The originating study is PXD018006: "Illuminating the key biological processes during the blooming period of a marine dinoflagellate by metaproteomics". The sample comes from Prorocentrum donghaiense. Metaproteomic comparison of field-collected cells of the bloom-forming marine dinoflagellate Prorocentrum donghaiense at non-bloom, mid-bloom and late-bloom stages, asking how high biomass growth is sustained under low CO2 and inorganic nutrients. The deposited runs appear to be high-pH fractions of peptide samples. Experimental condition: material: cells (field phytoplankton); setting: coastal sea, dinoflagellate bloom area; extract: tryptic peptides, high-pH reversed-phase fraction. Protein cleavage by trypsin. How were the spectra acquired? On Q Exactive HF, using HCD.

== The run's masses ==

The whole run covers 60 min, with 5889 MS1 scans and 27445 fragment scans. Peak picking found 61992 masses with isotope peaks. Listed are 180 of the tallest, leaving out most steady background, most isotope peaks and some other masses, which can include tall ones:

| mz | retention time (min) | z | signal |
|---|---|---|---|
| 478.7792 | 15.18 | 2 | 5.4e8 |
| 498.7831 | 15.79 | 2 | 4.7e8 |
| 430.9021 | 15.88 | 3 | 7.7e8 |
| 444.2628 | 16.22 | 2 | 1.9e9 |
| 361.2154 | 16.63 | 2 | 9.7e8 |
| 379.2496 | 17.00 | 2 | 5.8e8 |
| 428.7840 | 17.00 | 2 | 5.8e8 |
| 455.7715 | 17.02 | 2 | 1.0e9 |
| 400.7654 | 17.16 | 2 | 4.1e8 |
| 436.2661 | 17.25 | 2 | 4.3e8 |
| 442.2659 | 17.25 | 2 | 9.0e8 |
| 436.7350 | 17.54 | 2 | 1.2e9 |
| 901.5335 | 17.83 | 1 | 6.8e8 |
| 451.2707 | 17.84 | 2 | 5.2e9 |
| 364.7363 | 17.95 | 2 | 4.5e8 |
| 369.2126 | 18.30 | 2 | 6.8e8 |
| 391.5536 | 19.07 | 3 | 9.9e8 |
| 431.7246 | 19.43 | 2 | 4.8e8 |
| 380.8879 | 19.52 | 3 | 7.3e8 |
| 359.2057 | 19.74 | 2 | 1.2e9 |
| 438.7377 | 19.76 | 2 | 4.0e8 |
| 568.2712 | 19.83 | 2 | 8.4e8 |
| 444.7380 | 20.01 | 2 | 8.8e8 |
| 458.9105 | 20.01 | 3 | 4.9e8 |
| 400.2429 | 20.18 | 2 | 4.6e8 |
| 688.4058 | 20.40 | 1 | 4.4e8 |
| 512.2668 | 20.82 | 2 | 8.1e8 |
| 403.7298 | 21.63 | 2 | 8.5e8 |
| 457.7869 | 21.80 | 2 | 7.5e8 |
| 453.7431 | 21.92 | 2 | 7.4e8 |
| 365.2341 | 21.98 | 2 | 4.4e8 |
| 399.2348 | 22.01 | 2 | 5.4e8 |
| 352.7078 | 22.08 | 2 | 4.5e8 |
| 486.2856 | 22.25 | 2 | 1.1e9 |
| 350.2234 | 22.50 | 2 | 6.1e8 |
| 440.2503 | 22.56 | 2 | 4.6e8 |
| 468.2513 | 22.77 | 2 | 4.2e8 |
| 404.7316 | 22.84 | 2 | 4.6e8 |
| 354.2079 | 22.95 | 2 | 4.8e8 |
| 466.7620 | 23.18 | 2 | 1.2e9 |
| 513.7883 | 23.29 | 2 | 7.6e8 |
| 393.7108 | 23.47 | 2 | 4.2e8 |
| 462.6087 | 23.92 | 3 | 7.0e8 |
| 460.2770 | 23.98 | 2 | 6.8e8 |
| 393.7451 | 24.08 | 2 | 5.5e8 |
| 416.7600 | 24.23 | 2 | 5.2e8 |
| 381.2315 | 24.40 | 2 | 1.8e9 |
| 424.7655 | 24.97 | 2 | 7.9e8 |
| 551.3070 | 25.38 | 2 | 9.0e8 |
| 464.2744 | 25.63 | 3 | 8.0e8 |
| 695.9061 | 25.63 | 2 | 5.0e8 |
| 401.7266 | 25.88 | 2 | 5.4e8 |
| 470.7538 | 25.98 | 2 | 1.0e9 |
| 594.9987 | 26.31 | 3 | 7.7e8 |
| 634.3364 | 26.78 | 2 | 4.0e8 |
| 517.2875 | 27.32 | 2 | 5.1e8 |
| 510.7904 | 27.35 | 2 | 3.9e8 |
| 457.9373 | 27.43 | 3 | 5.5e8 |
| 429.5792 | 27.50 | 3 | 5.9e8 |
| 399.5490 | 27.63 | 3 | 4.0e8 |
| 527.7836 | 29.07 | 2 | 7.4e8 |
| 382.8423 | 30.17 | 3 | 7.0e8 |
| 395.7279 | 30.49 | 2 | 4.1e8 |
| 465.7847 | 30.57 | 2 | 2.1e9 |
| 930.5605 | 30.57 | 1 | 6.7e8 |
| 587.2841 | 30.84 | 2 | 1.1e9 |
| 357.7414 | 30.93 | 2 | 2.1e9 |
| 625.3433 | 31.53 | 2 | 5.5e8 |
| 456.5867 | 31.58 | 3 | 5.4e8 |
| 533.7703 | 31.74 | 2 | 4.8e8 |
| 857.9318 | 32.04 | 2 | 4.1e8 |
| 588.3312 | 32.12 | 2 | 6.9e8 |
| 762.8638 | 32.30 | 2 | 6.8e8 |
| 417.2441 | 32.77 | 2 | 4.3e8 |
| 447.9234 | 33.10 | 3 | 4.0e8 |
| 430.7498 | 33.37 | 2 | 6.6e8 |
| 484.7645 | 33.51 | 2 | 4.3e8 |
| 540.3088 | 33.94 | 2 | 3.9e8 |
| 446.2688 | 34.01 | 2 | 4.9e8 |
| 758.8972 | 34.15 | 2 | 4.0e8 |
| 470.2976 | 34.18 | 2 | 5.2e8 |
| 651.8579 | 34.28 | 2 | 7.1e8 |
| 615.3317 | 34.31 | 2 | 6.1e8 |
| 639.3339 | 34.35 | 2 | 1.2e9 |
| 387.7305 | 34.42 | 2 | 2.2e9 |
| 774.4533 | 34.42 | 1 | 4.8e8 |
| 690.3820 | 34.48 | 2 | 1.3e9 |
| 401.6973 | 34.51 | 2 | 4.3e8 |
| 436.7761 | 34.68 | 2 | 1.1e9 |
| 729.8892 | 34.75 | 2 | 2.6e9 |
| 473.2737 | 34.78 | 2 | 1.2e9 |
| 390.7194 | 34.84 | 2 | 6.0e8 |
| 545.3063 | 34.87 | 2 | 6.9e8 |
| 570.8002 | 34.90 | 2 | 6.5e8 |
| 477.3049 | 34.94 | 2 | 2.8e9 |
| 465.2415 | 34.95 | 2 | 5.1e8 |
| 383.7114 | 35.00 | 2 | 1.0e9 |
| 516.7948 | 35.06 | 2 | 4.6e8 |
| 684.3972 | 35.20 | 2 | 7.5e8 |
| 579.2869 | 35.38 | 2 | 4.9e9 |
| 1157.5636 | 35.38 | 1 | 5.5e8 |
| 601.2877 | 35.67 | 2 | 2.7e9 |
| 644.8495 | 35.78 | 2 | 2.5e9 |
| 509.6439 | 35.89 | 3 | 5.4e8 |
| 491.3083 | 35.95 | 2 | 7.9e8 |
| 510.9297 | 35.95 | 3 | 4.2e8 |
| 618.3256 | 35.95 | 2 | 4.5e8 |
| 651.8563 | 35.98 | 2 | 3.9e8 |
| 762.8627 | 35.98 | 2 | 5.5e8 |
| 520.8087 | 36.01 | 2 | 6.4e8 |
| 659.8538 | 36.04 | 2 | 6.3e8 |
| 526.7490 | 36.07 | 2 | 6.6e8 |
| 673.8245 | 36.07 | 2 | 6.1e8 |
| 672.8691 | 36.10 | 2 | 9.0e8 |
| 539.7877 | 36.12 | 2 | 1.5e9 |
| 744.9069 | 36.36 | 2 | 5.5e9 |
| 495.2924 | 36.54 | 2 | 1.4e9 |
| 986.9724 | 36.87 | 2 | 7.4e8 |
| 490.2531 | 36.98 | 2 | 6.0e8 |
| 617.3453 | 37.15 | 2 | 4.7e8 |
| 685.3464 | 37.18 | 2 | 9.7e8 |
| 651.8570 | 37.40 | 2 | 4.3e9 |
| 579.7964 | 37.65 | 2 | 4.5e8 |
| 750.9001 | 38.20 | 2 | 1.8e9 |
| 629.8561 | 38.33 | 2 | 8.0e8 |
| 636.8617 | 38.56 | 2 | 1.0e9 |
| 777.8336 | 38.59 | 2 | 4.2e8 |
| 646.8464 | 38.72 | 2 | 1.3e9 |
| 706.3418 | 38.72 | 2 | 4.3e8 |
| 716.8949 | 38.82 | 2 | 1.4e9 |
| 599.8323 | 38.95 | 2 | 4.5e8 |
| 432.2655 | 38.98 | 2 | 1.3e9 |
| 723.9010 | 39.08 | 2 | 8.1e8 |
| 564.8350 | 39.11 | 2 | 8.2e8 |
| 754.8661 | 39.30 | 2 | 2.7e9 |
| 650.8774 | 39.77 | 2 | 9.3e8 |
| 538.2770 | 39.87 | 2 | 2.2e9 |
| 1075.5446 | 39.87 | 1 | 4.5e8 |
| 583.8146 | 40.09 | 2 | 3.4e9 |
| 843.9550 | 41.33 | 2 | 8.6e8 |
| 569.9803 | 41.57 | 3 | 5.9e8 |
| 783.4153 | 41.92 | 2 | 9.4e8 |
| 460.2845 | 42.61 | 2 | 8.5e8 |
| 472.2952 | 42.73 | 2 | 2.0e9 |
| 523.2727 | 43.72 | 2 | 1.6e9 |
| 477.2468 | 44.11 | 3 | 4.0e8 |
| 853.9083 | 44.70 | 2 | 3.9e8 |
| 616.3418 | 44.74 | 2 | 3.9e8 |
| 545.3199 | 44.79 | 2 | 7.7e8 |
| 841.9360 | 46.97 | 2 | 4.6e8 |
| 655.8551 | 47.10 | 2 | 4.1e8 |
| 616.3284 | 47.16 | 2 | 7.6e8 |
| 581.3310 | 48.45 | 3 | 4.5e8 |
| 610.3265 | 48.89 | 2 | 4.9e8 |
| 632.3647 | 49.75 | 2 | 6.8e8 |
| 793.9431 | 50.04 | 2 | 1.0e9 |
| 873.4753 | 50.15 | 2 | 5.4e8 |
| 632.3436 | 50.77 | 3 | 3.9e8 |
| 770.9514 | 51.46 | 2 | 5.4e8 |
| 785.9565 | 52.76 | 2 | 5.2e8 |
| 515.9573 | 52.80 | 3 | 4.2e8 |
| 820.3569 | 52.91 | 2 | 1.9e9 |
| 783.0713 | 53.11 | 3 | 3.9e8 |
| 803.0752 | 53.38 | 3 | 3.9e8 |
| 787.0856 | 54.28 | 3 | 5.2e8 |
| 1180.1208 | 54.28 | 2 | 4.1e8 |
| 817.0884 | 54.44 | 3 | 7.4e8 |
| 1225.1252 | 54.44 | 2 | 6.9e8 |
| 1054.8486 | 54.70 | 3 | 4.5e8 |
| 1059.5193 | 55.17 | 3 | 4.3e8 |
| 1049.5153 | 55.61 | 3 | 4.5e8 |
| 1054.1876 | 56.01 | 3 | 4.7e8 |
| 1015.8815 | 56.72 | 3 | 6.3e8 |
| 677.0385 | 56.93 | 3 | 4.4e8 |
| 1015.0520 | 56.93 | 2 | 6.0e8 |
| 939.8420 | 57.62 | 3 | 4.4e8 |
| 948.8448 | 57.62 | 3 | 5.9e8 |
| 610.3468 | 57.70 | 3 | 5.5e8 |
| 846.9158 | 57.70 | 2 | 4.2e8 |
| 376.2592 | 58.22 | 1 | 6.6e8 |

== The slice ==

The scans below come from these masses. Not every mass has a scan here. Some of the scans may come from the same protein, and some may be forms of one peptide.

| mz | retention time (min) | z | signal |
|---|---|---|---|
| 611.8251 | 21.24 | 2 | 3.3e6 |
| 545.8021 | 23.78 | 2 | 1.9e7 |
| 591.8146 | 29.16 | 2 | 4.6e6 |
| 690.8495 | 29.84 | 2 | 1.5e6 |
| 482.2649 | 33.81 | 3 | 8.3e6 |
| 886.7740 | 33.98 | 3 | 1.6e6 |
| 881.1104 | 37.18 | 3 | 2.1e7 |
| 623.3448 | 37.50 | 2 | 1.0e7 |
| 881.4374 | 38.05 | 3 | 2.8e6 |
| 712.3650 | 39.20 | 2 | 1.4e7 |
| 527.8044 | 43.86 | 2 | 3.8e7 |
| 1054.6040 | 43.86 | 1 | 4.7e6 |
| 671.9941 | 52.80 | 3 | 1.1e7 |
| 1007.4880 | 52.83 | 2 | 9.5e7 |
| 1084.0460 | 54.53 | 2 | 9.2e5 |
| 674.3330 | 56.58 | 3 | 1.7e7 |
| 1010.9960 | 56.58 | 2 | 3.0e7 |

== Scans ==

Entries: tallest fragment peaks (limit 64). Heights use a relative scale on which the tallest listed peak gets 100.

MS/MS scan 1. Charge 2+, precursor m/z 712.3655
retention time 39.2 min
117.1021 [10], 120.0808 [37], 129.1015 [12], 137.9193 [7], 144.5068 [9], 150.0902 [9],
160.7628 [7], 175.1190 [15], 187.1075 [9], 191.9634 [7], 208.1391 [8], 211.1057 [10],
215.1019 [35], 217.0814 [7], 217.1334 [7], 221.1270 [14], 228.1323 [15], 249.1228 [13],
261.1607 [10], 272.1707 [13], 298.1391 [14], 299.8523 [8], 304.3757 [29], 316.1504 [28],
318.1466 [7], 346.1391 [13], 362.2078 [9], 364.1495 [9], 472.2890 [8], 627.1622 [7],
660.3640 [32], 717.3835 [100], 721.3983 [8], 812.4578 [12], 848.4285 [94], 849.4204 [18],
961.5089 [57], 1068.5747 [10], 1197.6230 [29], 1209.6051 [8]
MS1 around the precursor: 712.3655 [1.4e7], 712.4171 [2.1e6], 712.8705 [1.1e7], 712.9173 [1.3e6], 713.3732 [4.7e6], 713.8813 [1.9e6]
First choice: VDTFLMGSTSLPR
Reliability: near certain
Marked peaks:
F immonium 120.0808
y1 175.1190
a2 187.1075
b2 215.1019
internal-DT 217.0814
internal-TF-CO 221.1270
internal-TF 249.1228
internal-FL 261.1607
y2 272.1707
b3-H2O 298.1391
b3 316.1504
internal-DTF-H2O 346.1391
internal-TFL 362.2078
internal-DTF 364.1495
y4 472.2890
y6 660.3640
y7 717.3835
y8 848.4285
y9 961.5089

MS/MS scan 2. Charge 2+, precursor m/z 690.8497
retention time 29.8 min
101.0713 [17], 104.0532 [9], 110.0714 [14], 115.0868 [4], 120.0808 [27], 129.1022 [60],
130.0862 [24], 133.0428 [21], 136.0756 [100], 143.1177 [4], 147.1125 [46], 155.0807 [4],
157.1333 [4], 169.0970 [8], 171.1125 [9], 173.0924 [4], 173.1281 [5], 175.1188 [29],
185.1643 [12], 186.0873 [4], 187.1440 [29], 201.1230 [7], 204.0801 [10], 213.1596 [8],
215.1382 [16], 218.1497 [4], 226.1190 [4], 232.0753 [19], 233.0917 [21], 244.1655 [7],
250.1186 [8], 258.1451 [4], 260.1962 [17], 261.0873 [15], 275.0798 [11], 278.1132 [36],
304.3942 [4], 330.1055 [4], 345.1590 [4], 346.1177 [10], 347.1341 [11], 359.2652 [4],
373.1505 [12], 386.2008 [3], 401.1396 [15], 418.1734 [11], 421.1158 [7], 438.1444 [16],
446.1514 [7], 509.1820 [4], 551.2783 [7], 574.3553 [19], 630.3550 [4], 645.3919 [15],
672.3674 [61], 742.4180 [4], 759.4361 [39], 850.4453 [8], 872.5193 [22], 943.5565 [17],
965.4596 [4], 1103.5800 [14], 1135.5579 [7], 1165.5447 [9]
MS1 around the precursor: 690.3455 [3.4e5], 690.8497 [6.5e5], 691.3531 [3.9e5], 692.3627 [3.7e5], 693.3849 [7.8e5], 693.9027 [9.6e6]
First choice: TLAEDGYAGVEVR with an M+1 precursor
Reliability: long shot
Marked peaks:
Y immonium 136.0756
y1 175.1188
a2 187.1440
b2 215.1382
y3-NH3 386.2008
y6 630.3550
y8 850.4453
y9 965.4596
y11 1165.5447

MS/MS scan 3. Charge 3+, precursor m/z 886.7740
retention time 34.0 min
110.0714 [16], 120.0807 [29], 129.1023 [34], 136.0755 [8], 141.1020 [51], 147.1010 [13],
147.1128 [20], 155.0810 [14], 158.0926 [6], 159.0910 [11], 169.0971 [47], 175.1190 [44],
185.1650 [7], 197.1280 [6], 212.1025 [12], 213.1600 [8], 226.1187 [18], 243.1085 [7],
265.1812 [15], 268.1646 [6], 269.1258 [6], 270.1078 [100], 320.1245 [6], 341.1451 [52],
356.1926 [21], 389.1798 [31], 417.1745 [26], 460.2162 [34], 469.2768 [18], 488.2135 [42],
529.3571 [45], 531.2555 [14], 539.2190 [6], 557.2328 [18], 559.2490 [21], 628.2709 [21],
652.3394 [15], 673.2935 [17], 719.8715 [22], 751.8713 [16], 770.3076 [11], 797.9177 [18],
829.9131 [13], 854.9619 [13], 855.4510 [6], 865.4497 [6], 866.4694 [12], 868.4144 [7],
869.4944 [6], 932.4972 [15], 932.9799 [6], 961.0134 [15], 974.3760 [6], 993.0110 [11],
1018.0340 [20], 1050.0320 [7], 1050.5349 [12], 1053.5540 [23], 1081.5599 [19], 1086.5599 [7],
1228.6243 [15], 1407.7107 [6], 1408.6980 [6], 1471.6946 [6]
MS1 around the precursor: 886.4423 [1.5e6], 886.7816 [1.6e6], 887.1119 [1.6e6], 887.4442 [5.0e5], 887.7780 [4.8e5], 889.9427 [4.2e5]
First choice: APGDFANGGVLGVPNGSTM(+15.99)PLGEARTR with an M+1 precursor
Reliability: likely
Other candidates: APGDFANGGVLGVP(+15.99)NGSTMPLGEARTR with an M+1 precursor, long shot; APGDFANGGVLGVPNGSTMP(+15.99)LGEARTR with an M+1 precursor, long shot
Same sequence; the site is what is uncertain.
Marked peaks for the leading candidate:
F immonium 120.0807
a2 141.1020
y1-NH3 158.0926
b2 169.0971
y1 175.1190
b3 226.1187
internal-ANG 243.1085
internal-PLG 268.1646
internal-PNG 269.1258
internal-PGD 270.1078
internal-GDF 320.1245
b4 341.1451
internal-PGDF 417.1745
a5 460.2162
b5 488.2135
a6 531.2555
b6 559.2490
b7 673.2935
y14-CH4SO^2 719.8715
y14^2 751.8713
b9-NH3 770.3076
y16-CH4SO^2 797.9177
y16^2 829.9131
y20-CH4SO^2 961.0134
y20^2 993.0110
y21-CH4SO^2 1018.0340
y21^2 1050.0320
y21^2 iso1 1050.5349

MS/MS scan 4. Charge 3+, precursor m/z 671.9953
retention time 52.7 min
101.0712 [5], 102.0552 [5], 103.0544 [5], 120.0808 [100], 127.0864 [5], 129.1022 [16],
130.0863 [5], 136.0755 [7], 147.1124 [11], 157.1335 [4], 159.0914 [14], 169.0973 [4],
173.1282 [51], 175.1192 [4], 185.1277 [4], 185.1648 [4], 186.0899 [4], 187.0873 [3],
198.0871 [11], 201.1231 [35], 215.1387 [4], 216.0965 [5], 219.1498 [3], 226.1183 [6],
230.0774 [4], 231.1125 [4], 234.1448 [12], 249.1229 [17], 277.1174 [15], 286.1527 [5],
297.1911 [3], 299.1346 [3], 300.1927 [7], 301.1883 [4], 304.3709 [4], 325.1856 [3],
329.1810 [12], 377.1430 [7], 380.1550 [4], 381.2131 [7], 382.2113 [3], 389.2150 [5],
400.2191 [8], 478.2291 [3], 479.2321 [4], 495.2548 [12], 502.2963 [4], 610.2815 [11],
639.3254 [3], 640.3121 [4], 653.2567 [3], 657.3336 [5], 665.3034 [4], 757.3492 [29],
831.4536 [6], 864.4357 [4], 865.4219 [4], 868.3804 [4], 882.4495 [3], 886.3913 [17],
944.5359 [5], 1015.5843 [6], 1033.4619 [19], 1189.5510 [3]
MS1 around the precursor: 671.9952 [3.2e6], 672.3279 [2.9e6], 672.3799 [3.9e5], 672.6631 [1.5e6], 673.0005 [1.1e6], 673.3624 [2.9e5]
First choice: TVVWNGPAGVFEFDNFSK
Reliability: near certain
Marked peaks:
E immonium 102.0552
F immonium 120.0808
y1-H2O 129.1022
y1-NH3 130.0863
y1 147.1124
W immonium 159.0914
internal-PA 169.0973
a2 173.1282
b2 201.1231
internal-GPA 226.1183
internal-DN 230.0774
y2 234.1448
internal-FE-CO 249.1229
internal-FE 277.1174
internal-VW 286.1527
b3 300.1927
internal-PAGV 325.1856
internal-FDN 377.1430
y3 381.2131
y4-NH3 478.2291
y4 495.2548
y5 610.2815
b6-H2O 639.3254
b6-NH3 640.3121
b6 657.3336
y6 757.3492
b9-H2O 864.4357
b9-NH3 865.4219
y7-H2O 868.3804
b9 882.4495
y7 886.3913
y8 1033.4619
y10 1189.5510

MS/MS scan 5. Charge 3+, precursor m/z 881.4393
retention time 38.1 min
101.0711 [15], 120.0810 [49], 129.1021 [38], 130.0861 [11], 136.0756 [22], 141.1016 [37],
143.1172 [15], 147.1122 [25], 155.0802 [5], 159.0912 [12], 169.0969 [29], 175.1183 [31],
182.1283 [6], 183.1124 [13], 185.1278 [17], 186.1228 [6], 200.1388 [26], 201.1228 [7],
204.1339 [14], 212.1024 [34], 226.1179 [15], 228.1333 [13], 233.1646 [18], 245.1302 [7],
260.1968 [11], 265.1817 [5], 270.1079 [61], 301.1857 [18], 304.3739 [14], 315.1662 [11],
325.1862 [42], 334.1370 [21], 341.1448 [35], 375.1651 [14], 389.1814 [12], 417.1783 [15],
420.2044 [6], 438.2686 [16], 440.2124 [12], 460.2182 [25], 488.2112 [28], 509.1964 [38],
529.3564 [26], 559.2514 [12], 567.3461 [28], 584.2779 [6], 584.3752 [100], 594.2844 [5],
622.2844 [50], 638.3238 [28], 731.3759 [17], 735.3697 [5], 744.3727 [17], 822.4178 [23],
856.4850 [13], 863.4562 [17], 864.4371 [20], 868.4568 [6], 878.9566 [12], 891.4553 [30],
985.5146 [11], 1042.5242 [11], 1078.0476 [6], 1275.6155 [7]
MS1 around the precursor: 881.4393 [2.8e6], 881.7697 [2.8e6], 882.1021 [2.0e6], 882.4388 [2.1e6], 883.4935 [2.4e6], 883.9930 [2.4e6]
First choice: APGDFANGGVLGVPN(+0.98)GSTMPLGEARTR
Reliability: very likely
Marked peaks:
F immonium 120.0810
a2 141.1016
b2 169.0969
y1 175.1183
b3 226.1179
internal-PGD 270.1079
internal-DFA 334.1370
b4 341.1448
internal-PGDF 417.1783
a5 460.2182
b5 488.2112
b6 559.2514
y12^2 638.3238
y14-H2O^2 735.3697
y14^2 744.3727
y16^2 822.4178
y17^2 878.9566
y20^2 985.5146
y21^2 1042.5242
y22^2 1078.0476

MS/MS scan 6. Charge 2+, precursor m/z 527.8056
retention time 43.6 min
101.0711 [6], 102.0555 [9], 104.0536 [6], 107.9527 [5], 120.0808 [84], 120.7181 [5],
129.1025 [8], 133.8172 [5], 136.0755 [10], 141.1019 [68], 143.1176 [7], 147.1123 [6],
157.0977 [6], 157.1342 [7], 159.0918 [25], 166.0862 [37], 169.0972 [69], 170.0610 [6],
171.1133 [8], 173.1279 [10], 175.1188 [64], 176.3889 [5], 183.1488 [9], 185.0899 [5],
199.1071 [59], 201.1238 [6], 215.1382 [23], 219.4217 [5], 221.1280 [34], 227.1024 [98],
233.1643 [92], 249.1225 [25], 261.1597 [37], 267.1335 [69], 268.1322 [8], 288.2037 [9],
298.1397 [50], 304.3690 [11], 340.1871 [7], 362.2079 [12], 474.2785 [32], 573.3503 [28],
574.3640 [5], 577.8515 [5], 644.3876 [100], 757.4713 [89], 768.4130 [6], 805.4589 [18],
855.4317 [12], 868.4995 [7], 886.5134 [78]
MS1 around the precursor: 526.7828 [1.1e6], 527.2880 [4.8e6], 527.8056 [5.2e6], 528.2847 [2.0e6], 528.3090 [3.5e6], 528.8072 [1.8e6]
First choice: APELAVWLR
Reliability: near certain
Marked peaks:
E immonium 102.0555
a2 141.1019
internal-AV-CO 143.1176
W immonium 159.0918
b2 169.0972
internal-AV 171.1133
y1 175.1188
internal-PE-CO 199.1071
internal-PE 227.1024
y2 288.2037
b3 298.1397
internal-PEL 340.1871
y3 474.2785
y4 573.3503
y5 644.3876
y6 757.4713
y7-H2O 868.4995
y7 886.5134

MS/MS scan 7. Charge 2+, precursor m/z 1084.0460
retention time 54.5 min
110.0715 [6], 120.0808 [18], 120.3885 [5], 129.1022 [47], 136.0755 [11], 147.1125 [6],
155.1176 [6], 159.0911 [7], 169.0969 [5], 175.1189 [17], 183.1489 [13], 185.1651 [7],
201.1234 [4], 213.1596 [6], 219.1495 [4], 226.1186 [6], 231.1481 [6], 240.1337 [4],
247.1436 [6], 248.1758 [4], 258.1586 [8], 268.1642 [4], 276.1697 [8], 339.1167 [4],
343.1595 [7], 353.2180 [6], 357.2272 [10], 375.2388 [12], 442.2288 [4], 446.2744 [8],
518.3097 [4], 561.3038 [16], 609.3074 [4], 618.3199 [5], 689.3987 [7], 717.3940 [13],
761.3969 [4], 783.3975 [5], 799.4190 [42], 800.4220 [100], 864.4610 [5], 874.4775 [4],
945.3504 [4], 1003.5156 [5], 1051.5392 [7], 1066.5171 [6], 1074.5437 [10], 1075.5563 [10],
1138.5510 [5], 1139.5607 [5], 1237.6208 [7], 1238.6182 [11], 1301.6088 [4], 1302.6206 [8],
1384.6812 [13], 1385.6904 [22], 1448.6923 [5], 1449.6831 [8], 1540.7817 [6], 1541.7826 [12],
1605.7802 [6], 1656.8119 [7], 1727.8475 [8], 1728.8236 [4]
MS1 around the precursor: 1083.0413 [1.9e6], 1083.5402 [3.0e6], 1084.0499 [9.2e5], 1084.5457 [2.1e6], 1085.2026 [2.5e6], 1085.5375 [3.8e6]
First choice: KFVADGVFYAELNEFLM(+15.99)R with an M+2 precursor
Reliability: near certain
Marked peaks:
F immonium 120.0808
Y immonium 136.0755
y1 175.1189
a2 248.1758
b2-H2O 258.1586
b2 276.1697
internal-VADG 343.1595
b3-H2O 357.2272
b3 375.2388
b4 446.2744
y4-CH4SO 518.3097
b5 561.3038
b6 618.3199
a7 689.3987
b7 717.3940
y6-CH4SO 761.3969
b14-H2O^2 783.3975
b8 864.4610
y7-CH4SO 874.4775
y8-CH4SO 1003.5156
p-NH3^2 1074.5437
y9 1138.5510
y9 iso1 1139.5607
y10-CH4SO 1237.6208
y10-CH4SO iso1 1238.6182
y10 1301.6088
y10 iso1 1302.6206
y11-CH4SO 1384.6812
y11-CH4SO iso1 1385.6904
y11 1448.6923
y11 iso1 1449.6831
y13-CH4SO 1540.7817
y13-CH4SO iso1 1541.7826

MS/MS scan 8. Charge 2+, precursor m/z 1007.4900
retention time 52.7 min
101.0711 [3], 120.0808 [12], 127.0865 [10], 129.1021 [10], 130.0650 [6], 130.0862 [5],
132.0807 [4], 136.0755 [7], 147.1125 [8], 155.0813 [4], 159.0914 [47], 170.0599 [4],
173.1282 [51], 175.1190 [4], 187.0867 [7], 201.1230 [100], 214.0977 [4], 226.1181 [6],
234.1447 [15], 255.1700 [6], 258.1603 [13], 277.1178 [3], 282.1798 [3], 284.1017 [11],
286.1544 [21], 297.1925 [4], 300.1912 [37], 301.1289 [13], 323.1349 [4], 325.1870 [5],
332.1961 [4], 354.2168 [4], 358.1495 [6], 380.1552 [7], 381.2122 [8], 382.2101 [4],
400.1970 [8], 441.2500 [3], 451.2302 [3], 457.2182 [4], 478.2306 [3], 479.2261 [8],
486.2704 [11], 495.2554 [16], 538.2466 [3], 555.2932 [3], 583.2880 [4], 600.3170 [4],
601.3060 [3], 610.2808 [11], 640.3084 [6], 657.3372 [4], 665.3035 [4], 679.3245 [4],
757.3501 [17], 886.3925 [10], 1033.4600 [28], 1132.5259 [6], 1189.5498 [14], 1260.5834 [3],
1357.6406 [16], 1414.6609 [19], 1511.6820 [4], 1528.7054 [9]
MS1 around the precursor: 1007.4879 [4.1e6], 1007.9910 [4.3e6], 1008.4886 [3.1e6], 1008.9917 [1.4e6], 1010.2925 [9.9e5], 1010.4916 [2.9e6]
Same neutral mass as scan 4, in a different charge state and at about the same time. Shared peaks include that scan's y2, y3, y4, y5, y6, y7, y8 and y10.
First choice: TVVWNGPAGVFEFDNFSK
Reliability: near certain
Marked peaks:
F immonium 120.0808
internal-GP-CO 127.0865
y1-H2O 129.1021
y1-NH3 130.0862
y1 147.1125
internal-GP 155.0813
W immonium 159.0914
a2 173.1282
b2 201.1230
internal-GPA 226.1181
y2 234.1447
internal-VW-CO 258.1603
internal-FE 277.1178
b3-H2O 282.1798
internal-VW 286.1544
b3 300.1912
internal-WN 301.1289
internal-PAGV 325.1870
internal-WNG 358.1495
y3 381.2122
internal-VWN 400.1970
internal-VWNG 457.2182
y4-NH3 478.2306
b4 486.2704
y4 495.2554
b5-NH3 583.2880
b5 600.3170
y5 610.2808
b6-NH3 640.3084
b6 657.3372
y12^2 679.3245
y6 757.3501
y7 886.3925
y8 1033.4600
y9 1132.5259
y10 1189.5498
y11 1260.5834
y12 1357.6406
y13 1414.6609
y14-NH3 1511.6820
y14 1528.7054

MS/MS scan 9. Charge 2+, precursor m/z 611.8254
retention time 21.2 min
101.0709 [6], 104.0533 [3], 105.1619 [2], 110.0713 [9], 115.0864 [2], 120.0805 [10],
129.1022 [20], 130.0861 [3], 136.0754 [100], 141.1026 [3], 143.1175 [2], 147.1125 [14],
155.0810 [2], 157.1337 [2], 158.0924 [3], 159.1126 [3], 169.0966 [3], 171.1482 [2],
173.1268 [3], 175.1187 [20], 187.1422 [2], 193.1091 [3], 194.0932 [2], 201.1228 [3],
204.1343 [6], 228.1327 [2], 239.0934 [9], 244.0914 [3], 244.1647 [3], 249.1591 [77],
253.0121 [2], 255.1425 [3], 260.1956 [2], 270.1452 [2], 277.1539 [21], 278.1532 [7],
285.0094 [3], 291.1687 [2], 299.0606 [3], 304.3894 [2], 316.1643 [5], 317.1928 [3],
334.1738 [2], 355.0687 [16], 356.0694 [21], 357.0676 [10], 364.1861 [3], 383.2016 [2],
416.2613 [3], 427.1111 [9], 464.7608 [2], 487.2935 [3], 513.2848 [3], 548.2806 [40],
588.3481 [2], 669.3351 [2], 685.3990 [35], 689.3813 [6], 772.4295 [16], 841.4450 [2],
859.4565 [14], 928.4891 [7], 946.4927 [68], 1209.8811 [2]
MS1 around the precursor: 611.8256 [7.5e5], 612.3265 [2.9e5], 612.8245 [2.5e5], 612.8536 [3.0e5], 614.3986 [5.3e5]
First choice: YLSSSPTAVAAR
Reliability: near certain
Marked peaks:
Y immonium 136.0754
y1-NH3 158.0924
internal-LS-CO 173.1268
y1 175.1187
internal-LS 201.1228
a2 249.1591
internal-PTA 270.1452
b2 277.1539
y3 317.1928
b3 364.1861
y4 416.2613
y5 487.2935
y6 588.3481
y7 685.3990
y8 772.4295
y9-H2O 841.4450
y9 859.4565
y10-H2O 928.4891
y10 946.4927

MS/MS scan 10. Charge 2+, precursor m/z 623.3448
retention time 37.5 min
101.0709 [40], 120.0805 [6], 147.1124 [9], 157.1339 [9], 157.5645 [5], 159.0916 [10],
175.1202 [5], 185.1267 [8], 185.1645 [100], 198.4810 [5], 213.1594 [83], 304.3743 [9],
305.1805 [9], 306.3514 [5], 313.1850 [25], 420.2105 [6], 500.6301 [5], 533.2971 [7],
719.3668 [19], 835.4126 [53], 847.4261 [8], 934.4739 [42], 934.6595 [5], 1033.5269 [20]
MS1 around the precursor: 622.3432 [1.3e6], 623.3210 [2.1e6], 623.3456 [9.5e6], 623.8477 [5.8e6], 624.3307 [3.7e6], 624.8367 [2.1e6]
First choice: VLVSQWIDGTK
Reliability: near certain
Marked peaks:
Q immonium 101.0709
y1 147.1124
W immonium 159.0916
a2 185.1645
b2 213.1594
y3 305.1805
y4 420.2105
y5 533.2971
y6 719.3668
y7 847.4261
y8 934.4739
y9 1033.5269

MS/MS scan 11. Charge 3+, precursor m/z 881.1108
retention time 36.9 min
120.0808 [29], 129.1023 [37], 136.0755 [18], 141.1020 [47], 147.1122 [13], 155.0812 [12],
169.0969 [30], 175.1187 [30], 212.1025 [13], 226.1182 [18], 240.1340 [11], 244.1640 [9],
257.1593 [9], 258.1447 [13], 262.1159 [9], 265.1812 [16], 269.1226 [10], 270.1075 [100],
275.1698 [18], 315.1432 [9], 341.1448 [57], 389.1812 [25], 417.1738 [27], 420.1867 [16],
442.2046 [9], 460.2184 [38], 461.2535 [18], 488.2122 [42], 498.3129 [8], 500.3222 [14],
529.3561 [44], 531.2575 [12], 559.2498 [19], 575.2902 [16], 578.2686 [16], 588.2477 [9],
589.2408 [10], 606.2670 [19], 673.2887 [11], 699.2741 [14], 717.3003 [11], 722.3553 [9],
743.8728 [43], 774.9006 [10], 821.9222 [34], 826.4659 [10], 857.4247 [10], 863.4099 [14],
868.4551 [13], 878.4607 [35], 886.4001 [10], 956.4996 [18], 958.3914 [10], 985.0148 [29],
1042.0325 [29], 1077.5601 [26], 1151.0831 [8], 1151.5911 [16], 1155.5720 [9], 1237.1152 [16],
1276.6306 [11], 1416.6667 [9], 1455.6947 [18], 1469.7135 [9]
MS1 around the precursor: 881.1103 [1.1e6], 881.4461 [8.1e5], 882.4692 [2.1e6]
Against scan 5, this peptide measures about 0.99 Da lighter. Recurring here: scan 5's b2, b3, b4, b5, b6 and y1. Shifted by that mass, divided by the ion's charge: scan 5's y14^2 to 743.8728, y16^2 to 821.9222, y17^2 to 878.4607, y20^2 to 985.0148, y21^2 to 1042.0325.
First choice: APGDFANGGVLGVPNGSTMPLGEARTR
Reliability: very likely
Marked peaks:
F immonium 120.0808
a2 141.1020
internal-PG 155.0812
b2 169.0969
y1 175.1187
internal-PN 212.1025
b3 226.1182
internal-PNG 269.1226
internal-PGD 270.1075
b4 341.1448
internal-PGDF 417.1738
a5 460.2184
b5 488.2122
a6 531.2575
b6 559.2498
b7 673.2887
y14^2 743.8728
y16^2 821.9222
y26^3 857.4247
y17^2 878.4607
b10 886.4001
y19^2 956.4996
y20^2 985.0148
y21^2 1042.0325
y22^2 1077.5601
y23^2 1151.0831
y23^2 iso1 1151.5911
b13 1155.5720
y25^2 1237.1152
y26-H2O^2 1276.6306
y14-NH3 1469.7135

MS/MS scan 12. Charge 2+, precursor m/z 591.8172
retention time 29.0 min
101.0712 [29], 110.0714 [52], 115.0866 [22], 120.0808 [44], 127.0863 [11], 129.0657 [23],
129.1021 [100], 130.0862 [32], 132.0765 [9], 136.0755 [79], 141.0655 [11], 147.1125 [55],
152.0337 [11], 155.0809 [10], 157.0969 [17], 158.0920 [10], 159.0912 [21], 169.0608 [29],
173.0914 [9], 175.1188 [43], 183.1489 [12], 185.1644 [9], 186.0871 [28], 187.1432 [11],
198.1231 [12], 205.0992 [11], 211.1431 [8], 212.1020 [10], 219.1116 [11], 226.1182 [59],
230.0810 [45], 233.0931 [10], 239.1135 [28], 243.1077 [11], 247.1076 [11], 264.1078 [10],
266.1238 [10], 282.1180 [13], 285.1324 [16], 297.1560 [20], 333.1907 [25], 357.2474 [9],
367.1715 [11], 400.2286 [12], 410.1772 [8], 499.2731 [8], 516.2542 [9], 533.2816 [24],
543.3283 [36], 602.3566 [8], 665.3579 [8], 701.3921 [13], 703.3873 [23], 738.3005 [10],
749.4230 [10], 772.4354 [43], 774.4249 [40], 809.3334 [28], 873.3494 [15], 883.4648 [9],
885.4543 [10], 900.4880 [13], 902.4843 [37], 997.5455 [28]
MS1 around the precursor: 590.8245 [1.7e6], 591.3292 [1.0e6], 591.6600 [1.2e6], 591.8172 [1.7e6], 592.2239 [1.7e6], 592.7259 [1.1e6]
First choice: GQPQASAPLWK
Reliability: near certain
Marked peaks:
Q immonium 101.0712
y1-H2O 129.1021
y1-NH3 130.0862
y1 147.1125
a2 158.0920
W immonium 159.0912
b2-NH3 169.0608
b2 186.0871
internal-PQA 297.1560
y2 333.1907
y9^2 499.2731
y4 543.3283
y6 701.3921
y7 772.4354
y8-NH3 883.4648
y8 900.4880
y9 997.5455

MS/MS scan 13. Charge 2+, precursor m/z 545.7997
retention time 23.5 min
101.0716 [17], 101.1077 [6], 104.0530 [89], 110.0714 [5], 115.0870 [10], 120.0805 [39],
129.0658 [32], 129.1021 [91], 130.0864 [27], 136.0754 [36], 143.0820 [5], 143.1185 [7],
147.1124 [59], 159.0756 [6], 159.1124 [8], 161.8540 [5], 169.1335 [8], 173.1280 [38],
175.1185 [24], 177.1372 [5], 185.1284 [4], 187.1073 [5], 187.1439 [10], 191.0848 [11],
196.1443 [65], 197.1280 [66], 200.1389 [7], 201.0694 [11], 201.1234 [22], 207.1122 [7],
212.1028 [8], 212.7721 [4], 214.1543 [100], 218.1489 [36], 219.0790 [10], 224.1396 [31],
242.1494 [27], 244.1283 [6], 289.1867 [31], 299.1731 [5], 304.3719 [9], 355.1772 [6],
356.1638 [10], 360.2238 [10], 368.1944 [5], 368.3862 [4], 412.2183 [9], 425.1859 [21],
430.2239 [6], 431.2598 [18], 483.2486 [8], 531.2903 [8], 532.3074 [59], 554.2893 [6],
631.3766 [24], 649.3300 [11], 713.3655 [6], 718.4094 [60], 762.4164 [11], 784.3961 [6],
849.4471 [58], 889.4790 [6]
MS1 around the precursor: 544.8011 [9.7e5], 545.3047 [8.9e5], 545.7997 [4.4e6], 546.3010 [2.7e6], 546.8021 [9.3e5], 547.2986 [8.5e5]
First choice: QIMSVTAAAAK
Reliability: near certain
Marked peaks:
a1 101.0716
K immonium 101.1077
M immonium 104.0530
internal-AA-CO 115.0870
y1-H2O 129.1021
y1-NH3 130.0864
internal-AA 143.0820
y1 147.1124
internal-SV-CO 159.1124
internal-SV 187.1073
internal-MS-CO 191.0848
y2-H2O 200.1389
internal-MS-H2O 201.0694
y2-NH3 201.1234
a2 214.1543
y2 218.1489
internal-MS 219.0790
b2-H2O 224.1396
b2 242.1494
internal-TAA 244.1283
y3 289.1867
b3-H2O 355.1772
b3-NH3 356.1638
y4 360.2238
y5 431.2598
y6 532.3074
y7 631.3766
b7-H2O 713.3655
y8 718.4094
b8-H2O 784.3961
y9 849.4471

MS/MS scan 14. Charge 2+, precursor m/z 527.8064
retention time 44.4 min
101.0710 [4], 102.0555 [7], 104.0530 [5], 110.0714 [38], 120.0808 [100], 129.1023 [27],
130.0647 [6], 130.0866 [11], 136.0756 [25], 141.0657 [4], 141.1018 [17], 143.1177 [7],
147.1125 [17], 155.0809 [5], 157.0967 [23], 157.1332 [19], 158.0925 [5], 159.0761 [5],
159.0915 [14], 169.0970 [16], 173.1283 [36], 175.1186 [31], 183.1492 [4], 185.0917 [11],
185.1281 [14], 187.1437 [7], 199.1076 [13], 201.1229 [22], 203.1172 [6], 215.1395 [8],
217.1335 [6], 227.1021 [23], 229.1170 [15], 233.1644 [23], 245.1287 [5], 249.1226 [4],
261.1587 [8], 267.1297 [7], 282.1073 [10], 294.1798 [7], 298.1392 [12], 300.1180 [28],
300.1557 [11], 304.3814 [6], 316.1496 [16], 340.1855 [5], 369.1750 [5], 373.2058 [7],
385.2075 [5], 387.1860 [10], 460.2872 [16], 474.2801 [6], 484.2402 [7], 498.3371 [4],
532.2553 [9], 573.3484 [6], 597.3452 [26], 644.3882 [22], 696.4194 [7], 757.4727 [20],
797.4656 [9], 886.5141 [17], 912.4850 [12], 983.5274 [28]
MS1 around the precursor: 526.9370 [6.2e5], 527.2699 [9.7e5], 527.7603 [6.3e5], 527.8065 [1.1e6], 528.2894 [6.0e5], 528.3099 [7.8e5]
The same precursor as scan 6. The peaks in common include scan 6's b2, b3, y1, y3, y4, y5, y6 and y7.
First choice: APELAVWLR
Reliability: near certain
Marked peaks:
E immonium 102.0555
a2 141.1018
y1-NH3 158.0925
W immonium 159.0915
b2 169.0970
y1 175.1186
b3 298.1392
y3 474.2801
y4 573.3484
y5 644.3882
y6 757.4727
y7 886.5141

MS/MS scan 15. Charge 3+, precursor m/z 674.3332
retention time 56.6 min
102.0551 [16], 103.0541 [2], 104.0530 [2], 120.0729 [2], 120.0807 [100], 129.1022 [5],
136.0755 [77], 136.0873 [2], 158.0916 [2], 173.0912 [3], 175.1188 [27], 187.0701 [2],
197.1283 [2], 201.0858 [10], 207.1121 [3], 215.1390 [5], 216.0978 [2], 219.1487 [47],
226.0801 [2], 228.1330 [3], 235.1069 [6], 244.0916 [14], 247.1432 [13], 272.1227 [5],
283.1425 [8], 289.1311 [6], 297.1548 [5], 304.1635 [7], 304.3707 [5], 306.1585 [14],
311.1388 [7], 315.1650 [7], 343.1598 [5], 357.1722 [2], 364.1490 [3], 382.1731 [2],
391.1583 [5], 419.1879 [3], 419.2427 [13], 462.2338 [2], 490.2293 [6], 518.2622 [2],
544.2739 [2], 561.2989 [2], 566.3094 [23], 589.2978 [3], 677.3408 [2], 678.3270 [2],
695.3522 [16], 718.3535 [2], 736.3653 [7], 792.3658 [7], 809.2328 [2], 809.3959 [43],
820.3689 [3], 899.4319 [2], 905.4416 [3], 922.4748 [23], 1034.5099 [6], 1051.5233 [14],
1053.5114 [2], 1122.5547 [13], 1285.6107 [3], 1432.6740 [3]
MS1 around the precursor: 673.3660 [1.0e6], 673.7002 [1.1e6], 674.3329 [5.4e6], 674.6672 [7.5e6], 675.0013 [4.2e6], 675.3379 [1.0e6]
First choice: FVADGVFYAELNEFLMR
Reliability: near certain
Marked peaks:
E immonium 102.0551
M immonium 104.0530
F immonium 120.0807
Y immonium 136.0755
y1-NH3 158.0916
internal-AE-CO 173.0912
y1 175.1188
internal-AD 187.0701
internal-AE 201.0858
internal-YA-CO 207.1121
internal-NE-CO 216.0978
a2 219.1487
internal-NE-H2O 226.0801
internal-LN 228.1330
internal-YA 235.1069
internal-NE 244.0916
b2 247.1432
internal-DGV 272.1227
internal-FY-CO 283.1425
y2-NH3 289.1311
internal-GVF 304.1635
y2 306.1585
internal-FY 311.1388
internal-VADG 343.1598
internal-YAE 364.1490
internal-FYA 382.1731
internal-NEF 391.1583
y3 419.2427
a5 462.2338
b5 490.2293
a6 561.2989
y4 566.3094
b6 589.2978
y5-H2O 677.3408
y5-NH3 678.3270
y5 695.3522
b7-H2O 718.3535
b7 736.3653
y6-NH3 792.3658
y6 809.3959
b8 899.4319
y7-NH3 905.4416
y7 922.4748
y8 1051.5233
y9 1122.5547
y10 1285.6107
y11 1432.6740

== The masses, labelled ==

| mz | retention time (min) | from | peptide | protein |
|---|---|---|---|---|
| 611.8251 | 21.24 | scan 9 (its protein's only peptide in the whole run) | YLSSSPTAVAAR | Uncharacterized protein (A0ABN9T6X1) (rests on one peptide) |
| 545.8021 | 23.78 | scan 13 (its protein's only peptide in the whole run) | QIMSVTAAAAK | Core domain-containing protein (A0ABN9Y0U0) (rests on one peptide) |
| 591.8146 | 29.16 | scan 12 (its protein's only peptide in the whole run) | GQPQASAPLWK | CSD domain-containing protein (A0ABN9UJE2) (rests on one peptide) |
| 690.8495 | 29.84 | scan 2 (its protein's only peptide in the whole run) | TLAEDGYAGVEVR with an M+1 precursor (only a guess) | 40S ribosomal protein S3 (A0ABN9RFS7), if the peptide is right (rests on one peptide) |
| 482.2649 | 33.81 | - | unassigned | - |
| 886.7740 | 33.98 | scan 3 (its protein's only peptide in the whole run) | APGDFANGGVLGVPNGSTM(+15.99)PLGEARTR with an M+1 precursor (site uncertain) | Uncharacterized protein (A0ABN9Y4X5) (rests on one peptide) |
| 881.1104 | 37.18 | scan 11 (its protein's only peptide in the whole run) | APGDFANGGVLGVPNGSTMPLGEARTR | Uncharacterized protein (A0ABN9Y4X5) (rests on one peptide) |
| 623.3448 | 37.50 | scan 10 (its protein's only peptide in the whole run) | VLVSQWIDGTK | Protein kinase domain-containing protein (A0ABN9SCD7) (rests on one peptide) |
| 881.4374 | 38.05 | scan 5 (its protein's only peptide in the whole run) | APGDFANGGVLGVPN(+0.98)GSTMPLGEARTR | Uncharacterized protein (A0ABN9Y4X5) (rests on one peptide) |
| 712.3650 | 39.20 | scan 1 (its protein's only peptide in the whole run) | VDTFLMGSTSLPR | Glutamate synthase (NADPH) (A0ABN9WZH1) (rests on one peptide) |
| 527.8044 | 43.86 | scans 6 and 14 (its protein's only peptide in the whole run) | APELAVWLR | Endoplasmic reticulum resident protein 29 (A0ABN9UY05) (rests on one peptide) |
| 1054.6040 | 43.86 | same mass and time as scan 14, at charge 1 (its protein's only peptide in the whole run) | APELAVWLR | Endoplasmic reticulum resident protein 29 (A0ABN9UY05) (rests on one peptide) |
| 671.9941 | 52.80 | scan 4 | TVVWNGPAGVFEFDNFSK | Phosphoglycerate kinase (A0ABN9RH77) |
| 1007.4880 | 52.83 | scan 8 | TVVWNGPAGVFEFDNFSK | Phosphoglycerate kinase (A0ABN9RH77) |
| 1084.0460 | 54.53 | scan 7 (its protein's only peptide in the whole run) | KFVADGVFYAELNEFLM(+15.99)R with an M+2 precursor | 40S ribosomal protein S3 (A0ABN9RFS7) (rests on one peptide) |
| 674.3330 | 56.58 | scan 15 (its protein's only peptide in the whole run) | FVADGVFYAELNEFLMR | 40S ribosomal protein S3 (A0ABN9RFS7) (rests on one peptide) |
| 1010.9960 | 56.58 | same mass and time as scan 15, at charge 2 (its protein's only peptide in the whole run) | FVADGVFYAELNEFLMR | 40S ribosomal protein S3 (A0ABN9RFS7) (rests on one peptide) |

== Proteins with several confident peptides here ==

- Scans 7 and 15: 2 peptides of 40S ribosomal protein S3 (PCOR1329_LOCUS20157, A0ABN9RFS7, Prorocentrum cordatum). These scans cover residues 12-29 of its 235 residues. Scan 2 may belong here too.